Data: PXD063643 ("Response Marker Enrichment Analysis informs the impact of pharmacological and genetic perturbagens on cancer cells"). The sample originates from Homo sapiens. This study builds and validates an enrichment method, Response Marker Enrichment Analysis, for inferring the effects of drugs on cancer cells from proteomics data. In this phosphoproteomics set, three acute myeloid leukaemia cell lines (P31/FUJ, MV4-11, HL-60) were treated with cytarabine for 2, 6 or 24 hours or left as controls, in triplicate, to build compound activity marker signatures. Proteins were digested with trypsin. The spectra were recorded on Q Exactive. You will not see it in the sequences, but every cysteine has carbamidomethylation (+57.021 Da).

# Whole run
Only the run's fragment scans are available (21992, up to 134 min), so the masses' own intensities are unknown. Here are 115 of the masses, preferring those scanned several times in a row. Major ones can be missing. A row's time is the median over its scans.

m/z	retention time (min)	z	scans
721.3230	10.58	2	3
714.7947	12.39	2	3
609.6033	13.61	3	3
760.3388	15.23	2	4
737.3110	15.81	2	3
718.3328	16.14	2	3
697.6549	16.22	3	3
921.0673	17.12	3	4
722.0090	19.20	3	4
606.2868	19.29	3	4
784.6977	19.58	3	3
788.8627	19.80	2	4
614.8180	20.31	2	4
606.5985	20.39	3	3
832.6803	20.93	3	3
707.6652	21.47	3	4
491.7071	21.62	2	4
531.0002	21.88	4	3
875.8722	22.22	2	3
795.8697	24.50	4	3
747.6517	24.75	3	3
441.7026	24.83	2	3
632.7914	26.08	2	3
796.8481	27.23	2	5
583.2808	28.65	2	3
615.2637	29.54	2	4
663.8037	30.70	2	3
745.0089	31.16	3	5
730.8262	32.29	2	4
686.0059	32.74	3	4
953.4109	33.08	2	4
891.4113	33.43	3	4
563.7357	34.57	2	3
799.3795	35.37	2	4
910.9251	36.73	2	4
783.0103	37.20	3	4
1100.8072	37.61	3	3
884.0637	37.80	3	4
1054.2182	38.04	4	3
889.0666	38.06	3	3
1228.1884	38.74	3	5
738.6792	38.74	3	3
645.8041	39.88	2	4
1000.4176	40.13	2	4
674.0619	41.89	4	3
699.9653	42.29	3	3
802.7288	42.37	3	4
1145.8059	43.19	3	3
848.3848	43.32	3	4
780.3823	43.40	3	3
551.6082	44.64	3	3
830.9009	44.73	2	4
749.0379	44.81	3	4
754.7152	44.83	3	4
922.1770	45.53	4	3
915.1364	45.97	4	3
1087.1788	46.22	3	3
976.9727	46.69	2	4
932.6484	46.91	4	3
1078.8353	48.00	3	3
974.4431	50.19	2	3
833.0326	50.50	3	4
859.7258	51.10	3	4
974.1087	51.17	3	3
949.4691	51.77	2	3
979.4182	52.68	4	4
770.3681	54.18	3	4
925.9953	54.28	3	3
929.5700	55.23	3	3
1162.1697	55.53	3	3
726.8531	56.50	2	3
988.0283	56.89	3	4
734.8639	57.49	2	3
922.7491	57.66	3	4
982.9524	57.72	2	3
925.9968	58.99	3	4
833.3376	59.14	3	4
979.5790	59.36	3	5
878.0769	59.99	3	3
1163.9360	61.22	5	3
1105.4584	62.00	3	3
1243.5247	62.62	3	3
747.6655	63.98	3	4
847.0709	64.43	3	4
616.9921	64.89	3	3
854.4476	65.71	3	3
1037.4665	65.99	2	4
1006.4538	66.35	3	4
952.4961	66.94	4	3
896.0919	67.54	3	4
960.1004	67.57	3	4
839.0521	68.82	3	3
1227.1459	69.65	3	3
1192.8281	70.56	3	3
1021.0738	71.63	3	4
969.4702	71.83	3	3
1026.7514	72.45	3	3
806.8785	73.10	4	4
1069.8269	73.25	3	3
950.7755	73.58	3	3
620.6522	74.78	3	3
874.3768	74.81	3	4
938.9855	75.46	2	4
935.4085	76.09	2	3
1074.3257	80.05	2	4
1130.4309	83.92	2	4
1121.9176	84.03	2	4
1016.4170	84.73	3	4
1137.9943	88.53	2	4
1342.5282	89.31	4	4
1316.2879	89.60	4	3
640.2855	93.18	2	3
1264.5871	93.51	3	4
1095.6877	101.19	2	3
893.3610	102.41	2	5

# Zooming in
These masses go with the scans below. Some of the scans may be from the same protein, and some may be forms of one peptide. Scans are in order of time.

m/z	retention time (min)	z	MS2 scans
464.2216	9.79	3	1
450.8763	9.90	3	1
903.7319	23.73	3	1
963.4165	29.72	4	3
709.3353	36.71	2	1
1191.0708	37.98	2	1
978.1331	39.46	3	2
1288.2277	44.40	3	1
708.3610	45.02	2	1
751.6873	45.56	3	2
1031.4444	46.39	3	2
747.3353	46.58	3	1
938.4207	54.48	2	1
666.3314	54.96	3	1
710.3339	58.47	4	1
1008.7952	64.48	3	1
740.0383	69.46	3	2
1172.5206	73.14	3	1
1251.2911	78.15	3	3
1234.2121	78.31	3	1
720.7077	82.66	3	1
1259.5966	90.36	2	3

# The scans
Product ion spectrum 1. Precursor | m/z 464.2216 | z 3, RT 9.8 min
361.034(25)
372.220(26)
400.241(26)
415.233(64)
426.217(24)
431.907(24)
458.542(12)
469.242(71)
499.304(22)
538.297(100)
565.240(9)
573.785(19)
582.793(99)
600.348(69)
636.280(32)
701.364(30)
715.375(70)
Fragment matches:
ion	m/z
y4	499.304
y5	600.348
y6	715.375
b4	372.220
y11-H3PO4++	582.793
precursor-NH3+++	458.542
Top candidate: KGSVS[Phospho]HDTVQPR (prob. 50%) / KGS[Phospho]VSHDTVQPR (prob. 35%)
Localization is not certain.

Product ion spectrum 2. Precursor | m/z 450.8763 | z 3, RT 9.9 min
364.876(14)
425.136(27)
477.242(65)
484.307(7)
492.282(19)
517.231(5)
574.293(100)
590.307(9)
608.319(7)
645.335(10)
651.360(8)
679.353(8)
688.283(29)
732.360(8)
Fragment matches:
ion	m/z
y4	477.242
y5	574.293
y6	645.335
y7	732.360
b6-H3PO4	608.319
b6-H2O	688.283
b7-H3PO4	679.353
Top candidate: SRT[Phospho]PPSAPSQSR (prob. 65%) / S[Phospho]RTPPSAPSQSR (prob. 25%)
Localization is not certain.

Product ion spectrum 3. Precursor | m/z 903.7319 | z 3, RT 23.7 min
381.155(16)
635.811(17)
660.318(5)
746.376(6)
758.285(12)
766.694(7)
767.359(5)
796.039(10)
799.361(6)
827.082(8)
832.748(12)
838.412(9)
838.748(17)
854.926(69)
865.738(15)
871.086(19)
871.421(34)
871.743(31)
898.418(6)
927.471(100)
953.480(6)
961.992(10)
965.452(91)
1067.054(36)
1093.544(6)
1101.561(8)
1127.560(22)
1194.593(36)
Fragment matches:
ion	m/z
y7	767.359
y9	965.452
y10	1093.544
y11	1194.593
y18++	927.471
y21-H3PO4++	1067.054
b4-H3PO4	381.155
b7-H3PO4	758.285
Top candidate: HSSS[Phospho]PLS[Phospho]PGGPTHLTKPTTTSSSER (prob. 65%) / HS[Phospho]SSPLS[Phospho]PGGPTHLTKPTTTSSSER (prob. 15%) / HSS[Phospho]SPLS[Phospho]PGGPTHLTKPTTTSSSER (prob. 10%)
Localization is not certain.

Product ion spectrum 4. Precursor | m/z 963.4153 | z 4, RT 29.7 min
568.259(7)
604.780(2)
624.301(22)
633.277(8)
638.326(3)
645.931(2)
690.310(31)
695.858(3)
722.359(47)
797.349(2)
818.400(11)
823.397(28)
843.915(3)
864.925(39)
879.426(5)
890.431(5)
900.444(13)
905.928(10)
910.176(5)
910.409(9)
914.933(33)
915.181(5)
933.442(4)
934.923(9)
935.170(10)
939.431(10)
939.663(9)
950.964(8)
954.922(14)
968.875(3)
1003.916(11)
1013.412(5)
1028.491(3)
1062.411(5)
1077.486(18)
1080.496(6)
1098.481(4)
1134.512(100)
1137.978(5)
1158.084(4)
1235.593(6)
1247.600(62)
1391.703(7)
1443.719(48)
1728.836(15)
Fragment matches:
ion	m/z
y6	690.310
y7	818.400
y8	933.442
y10	1077.486
y11	1134.512
y12	1247.600
y12++	624.301
y14	1443.719
y14++	722.359
y17	1728.836
y17++	864.925
y18++	900.444
y19++	950.964
b5	638.326
b9	1080.496
Top candidate: KTS[Phospho]IKSHMSGS[Phospho]PGPGGS[Phospho]NTAPSTPVIGGSDKPGMEEK (prob. 15%) / KTS[Phospho]IKS[Phospho]HMSGS[Phospho]PGPGGSNTAPSTPVIGGSDKPGMEEK (prob. 10%) / KTS[Phospho]IKSHMS[Phospho]GS[Phospho]PGPGGSNTAPSTPVIGGSDKPGMEEK (prob. 10%) / KT[Phospho]SIKSHMSGS[Phospho]PGPGGS[Phospho]NTAPSTPVIGGSDKPGMEEK (prob. 10%)
Localization is not certain.

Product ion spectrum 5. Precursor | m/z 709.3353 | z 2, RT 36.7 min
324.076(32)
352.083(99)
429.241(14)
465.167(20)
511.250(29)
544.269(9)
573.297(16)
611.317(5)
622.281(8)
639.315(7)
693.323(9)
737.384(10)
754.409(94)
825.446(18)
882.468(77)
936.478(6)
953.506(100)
Fragment matches:
ion	m/z
y4	465.167
b7	754.409
b8	882.468
b9	953.506
y12-H2O++	622.281
b7-NH3	737.384
b9-NH3	936.478
Top candidate: RKPPAM[Oxidation]GQAPPAT[Phospho] (prob. 50%)

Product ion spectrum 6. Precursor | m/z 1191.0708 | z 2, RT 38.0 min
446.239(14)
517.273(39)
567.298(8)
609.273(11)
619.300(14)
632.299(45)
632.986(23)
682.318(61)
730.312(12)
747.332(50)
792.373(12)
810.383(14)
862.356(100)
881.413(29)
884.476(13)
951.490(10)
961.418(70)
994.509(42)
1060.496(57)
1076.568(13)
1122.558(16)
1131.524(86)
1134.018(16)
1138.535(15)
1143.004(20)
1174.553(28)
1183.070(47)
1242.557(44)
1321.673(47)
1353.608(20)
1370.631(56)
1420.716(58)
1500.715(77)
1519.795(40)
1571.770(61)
Fragment matches:
ion	m/z
y4	446.239
y5	517.273
y6	632.299
y7	747.332
y8	862.356
y9	961.418
y10	1060.496
y11	1131.524
y14	1500.715
y15	1571.770
b4	567.298
b5	682.318
b6	810.383
b7	881.413
b8	994.509
b9	1122.558
b11	1321.673
b12	1420.716
b13	1519.795
y7-NH3	730.312
y12-NH3	1242.557
y13-NH3	1370.631
b6-H2O	792.373
Top candidate: KQFYDQALQQAVVDDDANNAK (prob. 99%)

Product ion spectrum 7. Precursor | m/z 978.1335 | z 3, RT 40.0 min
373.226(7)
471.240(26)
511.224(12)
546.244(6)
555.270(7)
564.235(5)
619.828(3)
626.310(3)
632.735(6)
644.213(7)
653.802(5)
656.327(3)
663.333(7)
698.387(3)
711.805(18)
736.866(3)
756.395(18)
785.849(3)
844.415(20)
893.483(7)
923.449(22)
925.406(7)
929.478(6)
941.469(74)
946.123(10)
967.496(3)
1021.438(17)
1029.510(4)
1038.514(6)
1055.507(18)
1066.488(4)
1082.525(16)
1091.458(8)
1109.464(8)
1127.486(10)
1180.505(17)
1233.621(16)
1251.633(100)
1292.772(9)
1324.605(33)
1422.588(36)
Fragment matches:
ion	m/z
y3	373.226
y8	844.415
y9	941.469
y9++	471.240
y10	1055.507
y12	1251.633
y12++	626.310
b6	644.213
b9	925.406
b11	1127.486
y9-H2O	923.449
y12-H2O	1233.621
b6-H3PO4	546.244
b11-H3PO4	1029.510
b11-H2O	1109.464
Top candidate: HGGS[Phospho]PQPLATTPLSQEPVNPPSEASPTR (prob. 90%)

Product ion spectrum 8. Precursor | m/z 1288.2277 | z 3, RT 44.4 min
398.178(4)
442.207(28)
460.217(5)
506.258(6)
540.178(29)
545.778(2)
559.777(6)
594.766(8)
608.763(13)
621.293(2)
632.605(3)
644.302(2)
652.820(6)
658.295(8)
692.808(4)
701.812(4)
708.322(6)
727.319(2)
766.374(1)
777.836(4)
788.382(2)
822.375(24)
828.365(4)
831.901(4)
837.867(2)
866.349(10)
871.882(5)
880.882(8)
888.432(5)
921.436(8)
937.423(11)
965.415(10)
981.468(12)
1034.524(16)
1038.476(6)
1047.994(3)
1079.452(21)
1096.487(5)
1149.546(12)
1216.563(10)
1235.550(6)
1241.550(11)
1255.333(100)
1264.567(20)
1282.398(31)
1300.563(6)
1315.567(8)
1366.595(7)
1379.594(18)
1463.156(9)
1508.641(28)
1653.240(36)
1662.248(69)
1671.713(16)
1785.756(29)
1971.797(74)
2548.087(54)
Fragment matches:
ion	m/z
y4	506.258
y5	621.293
y6	708.322
y7	822.375
y8	921.436
y9	1034.524
y10	1149.546
y11	1264.567
y12	1379.594
y13	1508.641
y14	1671.713
y15	1785.756
y17	1971.797
y23	2548.087
y31++	1662.248
b4	540.178
b8	866.349
b9	965.415
b10	1079.452
b11++	608.763
b12	1315.567
b12++	658.295
b13++	701.812
b21++	1096.487
y31-H2O++	1653.240
b4-H3PO4	442.207
b10-H3PO4	981.468
b11-H3PO4++	559.777
b13-H3PO4++	652.820
b13-H2O++	692.808
b16-NH3++	837.867
b17-H2O++	880.882
b18-H2O++	937.423
Top candidate: RT[Phospho]SDPSAAVNHVSSTTSLGENYEDDDLVNSDEVMK (prob. 55%) / RTS[Phospho]DPSAAVNHVSSTTSLGENYEDDDLVNSDEVMK (prob. 30%) / RTSDPS[Phospho]AAVNHVSSTTSLGENYEDDDLVNSDEVMK (prob. 10%)
Localization is not certain.

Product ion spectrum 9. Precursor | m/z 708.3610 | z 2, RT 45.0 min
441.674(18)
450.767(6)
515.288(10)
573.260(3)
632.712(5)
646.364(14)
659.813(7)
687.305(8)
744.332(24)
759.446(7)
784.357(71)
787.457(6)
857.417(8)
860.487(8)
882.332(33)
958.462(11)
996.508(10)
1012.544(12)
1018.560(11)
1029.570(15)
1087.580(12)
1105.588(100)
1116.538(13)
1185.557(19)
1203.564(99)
Fragment matches:
ion	m/z
y5	687.305
y6	744.332
y7	857.417
y8	958.462
y10	1116.538
y11	1203.564
y7-H3PO4	759.446
y8-H3PO4	860.487
y10-H3PO4	1018.560
y11-H3PO4	1105.588
y11-H2O	1185.557
Top candidate: VISGTTLGYLS[Phospho]PK (prob. 99%)

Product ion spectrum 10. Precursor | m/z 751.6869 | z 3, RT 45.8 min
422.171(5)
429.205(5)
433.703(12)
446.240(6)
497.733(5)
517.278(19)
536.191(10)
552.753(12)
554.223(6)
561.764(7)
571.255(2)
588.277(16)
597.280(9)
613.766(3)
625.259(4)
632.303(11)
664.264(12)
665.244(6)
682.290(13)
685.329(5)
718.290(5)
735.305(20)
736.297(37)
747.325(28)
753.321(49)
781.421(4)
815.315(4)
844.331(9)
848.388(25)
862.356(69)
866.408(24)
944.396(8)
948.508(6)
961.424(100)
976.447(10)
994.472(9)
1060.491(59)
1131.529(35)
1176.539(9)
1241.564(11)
Compared with scan 6, this peptide measures about 128.09 Da lighter. The peaks in common include scan 6's y4, y5, y6, y7, y8, y9, y10 and y11. Moved by the same mass: scan 6's b5 to 554.223 (b4 here), b6 to 682.290 (b5 here), b7 to 753.321 (b6 here), b8 to 866.408 (b7 here), b9 to 994.472 (b8 here).
Fragment matches:
ion	m/z
y4	446.240
y5	517.278
y6	632.303
y7	747.325
y8	862.356
y9	961.424
y10	1060.491
y11	1131.529
b4	554.223
b5	682.290
b6	753.321
b7	866.408
b8	994.472
y4-NH3	429.205
y8-H2O	844.331
y9-NH3	944.396
y12-H2O	1241.564
y13-H2O++	685.329
b3-NH3	422.171
b5-H2O	664.264
b6-H2O	735.305
b6-NH3	736.297
b7-H2O	848.388
b8-H2O	976.447
b10-NH3	1176.539
Top candidate: QFYDQALQQAVVDDDANNAK (prob. 99%)

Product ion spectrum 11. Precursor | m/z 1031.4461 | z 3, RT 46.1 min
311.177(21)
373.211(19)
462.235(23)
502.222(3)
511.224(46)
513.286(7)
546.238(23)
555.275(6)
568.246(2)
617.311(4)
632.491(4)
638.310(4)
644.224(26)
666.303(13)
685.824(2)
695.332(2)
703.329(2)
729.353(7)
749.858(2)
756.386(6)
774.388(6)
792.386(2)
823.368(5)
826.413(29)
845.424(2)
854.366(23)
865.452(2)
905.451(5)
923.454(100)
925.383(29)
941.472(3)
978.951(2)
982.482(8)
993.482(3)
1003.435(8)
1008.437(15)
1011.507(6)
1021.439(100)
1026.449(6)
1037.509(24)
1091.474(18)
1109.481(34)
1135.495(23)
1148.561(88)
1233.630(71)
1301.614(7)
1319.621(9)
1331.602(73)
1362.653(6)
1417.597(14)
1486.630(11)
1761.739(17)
Fragment matches:
ion	m/z
y9	1021.439
y9++	511.224
y10	1135.495
y10++	568.246
y12	1331.602
y12++	666.303
b6	644.224
b8	854.366
b9	925.383
b10	1026.449
b13	1417.597
b16	1761.739
y5-H3PO4	513.286
y7-H3PO4	729.353
y8-H3PO4	826.413
y9-H3PO4	923.454
y9-H2O	1003.435
y9-H3PO4++	462.235
y9-H2O++	502.222
y10-H3PO4	1037.509
y12-H3PO4	1233.630
y12-H3PO4++	617.311
y13-H3PO4	1362.653
b6-H3PO4	546.238
b8-H3PO4	756.386
b10-H2O	1008.437
b11-H3PO4	1109.481
b13-H3PO4	1319.621
b14-H2O	1486.630
Top candidate: HGGS[Phospho]PQPLATT[Phospho]PLSQEPVNPPSEAS[Phospho]PTR (prob. 75%) / HGGS[Phospho]PQPLATT[Phospho]PLSQEPVNPPSEASPT[Phospho]R (prob. 10%)
Localization is not certain.

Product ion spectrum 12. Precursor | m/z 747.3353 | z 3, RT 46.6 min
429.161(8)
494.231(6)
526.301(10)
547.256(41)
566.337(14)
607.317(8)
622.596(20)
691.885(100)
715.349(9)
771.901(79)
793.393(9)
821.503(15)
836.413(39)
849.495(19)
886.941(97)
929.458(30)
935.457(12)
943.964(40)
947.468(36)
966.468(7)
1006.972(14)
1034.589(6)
Fragment matches:
ion	m/z
y9++	526.301
y12++	691.885
y13++	771.901
y14++	836.413
y15++	886.941
y16++	943.964
y9-NH3	1034.589
y16-NH3++	935.457
Top candidate: S[Phospho]WNTECPSFPGERPLQVR (prob. 90%)

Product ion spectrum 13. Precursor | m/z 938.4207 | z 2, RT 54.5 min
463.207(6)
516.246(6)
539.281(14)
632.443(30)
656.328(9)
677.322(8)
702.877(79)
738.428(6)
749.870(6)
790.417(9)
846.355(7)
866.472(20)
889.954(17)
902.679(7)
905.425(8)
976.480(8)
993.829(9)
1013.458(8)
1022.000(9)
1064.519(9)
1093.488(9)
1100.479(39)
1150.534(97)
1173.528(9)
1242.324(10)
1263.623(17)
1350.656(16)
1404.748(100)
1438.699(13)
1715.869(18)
Fragment matches:
ion	m/z
y5	677.322
y6	790.417
y7	905.425
y8	976.480
y10	1150.534
y11	1263.623
y12	1350.656
Top candidate: LS[Phospho]ASSSISSADLFEEPR (prob. 35%) / LSAS[Phospho]SSISSADLFEEPR (prob. 30%) / LSASS[Phospho]SISSADLFEEPR (prob. 20%)
Localization is not certain.

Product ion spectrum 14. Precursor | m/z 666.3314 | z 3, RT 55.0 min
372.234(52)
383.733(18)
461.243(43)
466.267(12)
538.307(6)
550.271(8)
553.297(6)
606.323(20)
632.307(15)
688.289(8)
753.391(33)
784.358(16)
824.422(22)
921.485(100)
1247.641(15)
Fragment matches:
ion	m/z
y5	606.323
y6	753.391
y7	824.422
y8	921.485
y8++	461.243
b5	466.267
b6	553.297
y12-H3PO4	1247.641
Top candidate: PSPAISVS[Phospho]VSAPAFYAPQK (prob. 55%) / PSPAISVSVS[Phospho]APAFYAPQK (prob. 30%)
Localization is not certain.

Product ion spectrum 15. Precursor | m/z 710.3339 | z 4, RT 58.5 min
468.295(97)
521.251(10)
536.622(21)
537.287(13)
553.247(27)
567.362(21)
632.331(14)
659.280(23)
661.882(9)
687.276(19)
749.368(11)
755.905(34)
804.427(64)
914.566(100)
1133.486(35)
Fragment matches:
ion	m/z
y4	468.295
y5	567.362
y8	914.566
y14++	755.905
y15++	804.427
y15+++	536.622
b10-H3PO4	1133.486
PPES[Phospho]PV internal	687.276
Top candidate: ISYT[Phospho]PPES[Phospho]PVPSYASSTPLHVPVPR (prob. 30%) / IS[Phospho]YTPPES[Phospho]PVPSYASSTPLHVPVPR (prob. 10%) / IS[Phospho]YT[Phospho]PPESPVPSYASSTPLHVPVPR (prob. 5%)
Localization is not certain.

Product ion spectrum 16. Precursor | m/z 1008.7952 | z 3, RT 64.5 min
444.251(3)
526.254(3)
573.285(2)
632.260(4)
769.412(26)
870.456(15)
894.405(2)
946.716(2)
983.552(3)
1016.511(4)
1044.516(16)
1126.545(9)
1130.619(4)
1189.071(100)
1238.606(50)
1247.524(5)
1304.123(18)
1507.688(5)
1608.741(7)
Fragment matches:
ion	m/z
y4	444.251
y5	573.285
y7	769.412
y8	870.456
y9	983.552
y10	1130.619
y18++	1044.516
b11	1247.524
y21-H3PO4++	1189.071
y22-H3PO4++	1238.606
y23-H3PO4++	1304.123
PVEEA internal	526.254
Top candidate: ATFMVGS[Phospho]YGPRPEEYEFLTPVEEAPK (prob. 90%)

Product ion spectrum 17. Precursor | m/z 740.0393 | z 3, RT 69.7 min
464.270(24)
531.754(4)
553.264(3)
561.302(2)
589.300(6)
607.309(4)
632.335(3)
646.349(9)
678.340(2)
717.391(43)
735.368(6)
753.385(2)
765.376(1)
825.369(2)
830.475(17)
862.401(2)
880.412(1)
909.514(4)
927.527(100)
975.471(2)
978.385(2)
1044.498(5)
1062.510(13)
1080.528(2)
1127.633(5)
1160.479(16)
Fragment matches:
ion	m/z
y5	646.349
y6	717.391
y7	830.475
y8	927.527
y8++	464.270
y10	1127.633
b9	978.385
y8-H2O	909.514
b6-H3PO4	607.309
b7-H3PO4	678.340
b8-H3PO4	765.376
b9-H3PO4	880.412
b11-H3PO4	1080.528
b11-H2O	1160.479
Top candidate: EPT[Phospho]PSIASDISLPIATQELR (prob. 60%) / EPTPS[Phospho]IASDISLPIATQELR (prob. 25%) / EPTPSIAS[Phospho]DISLPIATQELR (prob. 10%)
Localization is not certain.

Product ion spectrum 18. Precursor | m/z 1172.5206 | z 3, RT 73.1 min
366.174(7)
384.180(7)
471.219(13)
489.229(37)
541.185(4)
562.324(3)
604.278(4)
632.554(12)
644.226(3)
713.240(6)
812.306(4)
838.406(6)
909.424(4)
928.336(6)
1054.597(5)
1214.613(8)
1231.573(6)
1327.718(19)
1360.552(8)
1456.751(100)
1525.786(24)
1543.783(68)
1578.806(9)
Fragment matches:
ion	m/z
b5	562.324
b9	1054.597
b10	1214.613
b11	1327.718
b12	1456.751
b13	1543.783
y5-H3PO4	471.219
b13-H2O	1525.786
Top candidate: LITSFLELHCLESPTELSQSSDSEAGDPASQS[Phospho] (prob. 15%) / LITSFLELHCLESPTELSQSSDSEAGDPAS[Phospho]QS (prob. 10%) / LITSFLELHCLESPTELSQSSDS[Phospho]EAGDPASQS (prob. 5%) / LITSFLELHCLESPTELSQSS[Phospho]DSEAGDPASQS (prob. 5%)
Localization is not certain.

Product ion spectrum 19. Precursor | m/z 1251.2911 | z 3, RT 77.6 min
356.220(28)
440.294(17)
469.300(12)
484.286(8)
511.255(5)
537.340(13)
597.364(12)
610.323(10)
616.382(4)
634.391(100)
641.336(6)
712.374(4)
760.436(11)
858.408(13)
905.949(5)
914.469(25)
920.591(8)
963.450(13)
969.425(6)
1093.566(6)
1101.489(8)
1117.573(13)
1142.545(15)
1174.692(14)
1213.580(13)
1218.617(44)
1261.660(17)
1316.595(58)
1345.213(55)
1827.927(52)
Fragment matches: nothing assigned
Top candidate: unidentified

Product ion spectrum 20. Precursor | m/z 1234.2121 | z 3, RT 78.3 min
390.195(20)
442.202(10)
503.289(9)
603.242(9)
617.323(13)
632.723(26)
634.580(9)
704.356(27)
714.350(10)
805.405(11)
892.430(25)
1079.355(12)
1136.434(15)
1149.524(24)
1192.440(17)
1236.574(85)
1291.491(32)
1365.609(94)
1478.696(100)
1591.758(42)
Fragment matches:
ion	m/z
y3	390.195
y4	503.289
y5	617.323
y6	704.356
y7	805.405
y8	892.430
y10	1149.524
y11	1236.574
y12	1365.609
y13	1478.696
y14	1591.758
b6-H3PO4	603.242
Top candidate: EGS[Phospho]AFEDDDM[Oxidation]LVSTTTSNLLLESEQSTSNLNEK (prob. 20%) / EGSAFEDDDM[Oxidation]LVS[Phospho]TTTSNLLLESEQSTSNLNEK (prob. 20%) / EGSAFEDDDM[Oxidation]LVSTTTS[Phospho]NLLLESEQSTSNLNEK (prob. 15%) / EGSAFEDDDM[Oxidation]LVSTT[Phospho]TSNLLLESEQSTSNLNEK (prob. 10%)
Localization is not certain.

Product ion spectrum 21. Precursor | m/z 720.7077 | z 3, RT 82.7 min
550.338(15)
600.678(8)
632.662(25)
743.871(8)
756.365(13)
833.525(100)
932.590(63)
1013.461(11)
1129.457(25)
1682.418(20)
Fragment matches:
ion	m/z
y4	550.338
y7	833.525
y8	932.590
b10	1129.457
Top candidate: VFSSS[Phospho]QGVEQVVLGLYIVR (prob. 20%) / VFSS[Phospho]SQGVEQVVLGLYIVR (prob. 20%) / VFS[Phospho]SSQGVEQVVLGLYIVR (prob. 20%)
Localization is not certain.

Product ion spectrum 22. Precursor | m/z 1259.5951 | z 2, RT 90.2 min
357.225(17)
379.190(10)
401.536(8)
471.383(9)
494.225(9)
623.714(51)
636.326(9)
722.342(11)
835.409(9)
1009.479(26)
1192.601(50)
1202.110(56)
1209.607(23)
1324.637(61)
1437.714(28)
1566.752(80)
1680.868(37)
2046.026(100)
Fragment matches:
ion	m/z
y4	494.225
y6	722.342
y7	835.409
y9	1009.479
y11	1209.607
y12	1324.637
y13	1437.714
y14	1566.752
Top candidate: EKVS[Phospho]SIDLEIDSLSSLLDDMTK (prob. 60%) / EKVSS[Phospho]IDLEIDSLSSLLDDMTK (prob. 30%)
Localization is not certain.

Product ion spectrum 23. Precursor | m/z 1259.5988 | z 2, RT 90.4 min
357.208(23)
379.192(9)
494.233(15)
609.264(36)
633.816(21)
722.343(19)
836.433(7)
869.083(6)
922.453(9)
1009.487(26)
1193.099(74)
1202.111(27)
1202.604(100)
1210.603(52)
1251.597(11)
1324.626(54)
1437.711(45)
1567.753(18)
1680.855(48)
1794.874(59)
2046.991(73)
Fragment matches:
ion	m/z
y4	494.233
y5	609.264
y6	722.343
y8	922.453
y9	1009.487
y12	1324.626
y13	1437.711
y16	1794.874
b3	357.208
precursor-H3PO4++	1210.603
Top candidate: EKVS[Phospho]SIDLEIDSLSSLLDDMTK (prob. 80%) / EKVSS[Phospho]IDLEIDSLSSLLDDMTK (prob. 10%)
Localization is not certain.

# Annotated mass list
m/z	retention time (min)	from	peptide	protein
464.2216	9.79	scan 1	KGSVS[Phospho]HDTVQPR (site uncertain)	REPS1
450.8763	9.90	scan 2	SRT[Phospho]PPSAPSQSR (site uncertain)	SRRM2
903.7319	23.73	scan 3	HSSS[Phospho]PLS[Phospho]PGGPTHLTKPTTTSSSER (site uncertain)	NCOR2
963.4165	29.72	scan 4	KTS[Phospho]IKSHMSGS[Phospho]PGPGGS[Phospho]NTAPSTPVIGGSDKPGMEEK (only a guess)	ESYT2, if the peptide is right
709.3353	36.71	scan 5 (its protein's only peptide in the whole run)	RKPPAM[Oxidation]GQAPPAT[Phospho] (only a guess)	TLK2, if the peptide is right (rests on one peptide)
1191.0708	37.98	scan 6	KQFYDQALQQAVVDDDANNAK	CD81
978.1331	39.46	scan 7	HGGS[Phospho]PQPLATTPLSQEPVNPPSEASPTR	SRRM2
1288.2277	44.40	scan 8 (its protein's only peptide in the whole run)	RT[Phospho]SDPSAAVNHVSSTTSLGENYEDDDLVNSDEVMK (site uncertain)	ATL2 (rests on one peptide)
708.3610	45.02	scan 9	VISGTTLGYLS[Phospho]PK	STAU2
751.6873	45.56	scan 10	QFYDQALQQAVVDDDANNAK	CD81
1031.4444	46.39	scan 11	HGGS[Phospho]PQPLATT[Phospho]PLSQEPVNPPSEAS[Phospho]PTR (site uncertain)	SRRM2
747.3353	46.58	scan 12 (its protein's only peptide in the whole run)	S[Phospho]WNTECPSFPGERPLQVR	SPIDR (rests on one peptide)
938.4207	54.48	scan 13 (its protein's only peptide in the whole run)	LS[Phospho]ASSSISSADLFEEPR (site uncertain)	ARFGAP3 (rests on one peptide)
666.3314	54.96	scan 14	PSPAISVS[Phospho]VSAPAFYAPQK (site uncertain)	ZYX
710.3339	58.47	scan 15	ISYT[Phospho]PPES[Phospho]PVPSYASSTPLHVPVPR (only a guess)	ETV6, if the peptide is right
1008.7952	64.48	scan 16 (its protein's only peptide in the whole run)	ATFMVGS[Phospho]YGPRPEEYEFLTPVEEAPK	ARHGDIB (rests on one peptide)
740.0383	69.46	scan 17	EPT[Phospho]PSIASDISLPIATQELR (site uncertain)	ESYT2
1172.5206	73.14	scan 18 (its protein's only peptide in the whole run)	LITSFLELHCLESPTELSQSSDSEAGDPASQS[Phospho] (only a guess)	CYBC1, if the peptide is right (rests on one peptide)
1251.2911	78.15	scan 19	not assigned	-
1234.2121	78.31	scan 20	EGS[Phospho]AFEDDDM[Oxidation]LVSTTTSNLLLESEQSTSNLNEK (only a guess)	RAD21, if the peptide is right
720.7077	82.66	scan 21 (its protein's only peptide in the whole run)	VFSSS[Phospho]QGVEQVVLGLYIVR (only a guess)	LSM8, if the peptide is right (rests on one peptide)
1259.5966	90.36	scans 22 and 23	EKVS[Phospho]SIDLEIDSLSSLLDDMTK (site uncertain)	ZYX

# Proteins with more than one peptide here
- Scans 2, 7 and 11: 2 peptides of Serine/arginine repetitive matrix protein 2 (SRRM2, Q9UQ35). These scans cover residues 374-401 and 2407-2418 of its 2752 residues.
- Scans 6 and 10: 2 peptides of CD81 antigen (CD81, P60033). These scans cover residues 124-144 of its 236 residues.
- Scans 14, 22 and 23: 2 peptides of Zyxin (ZYX, Q15942). These scans cover residues 6-24 and 139-160 of its 572 residues.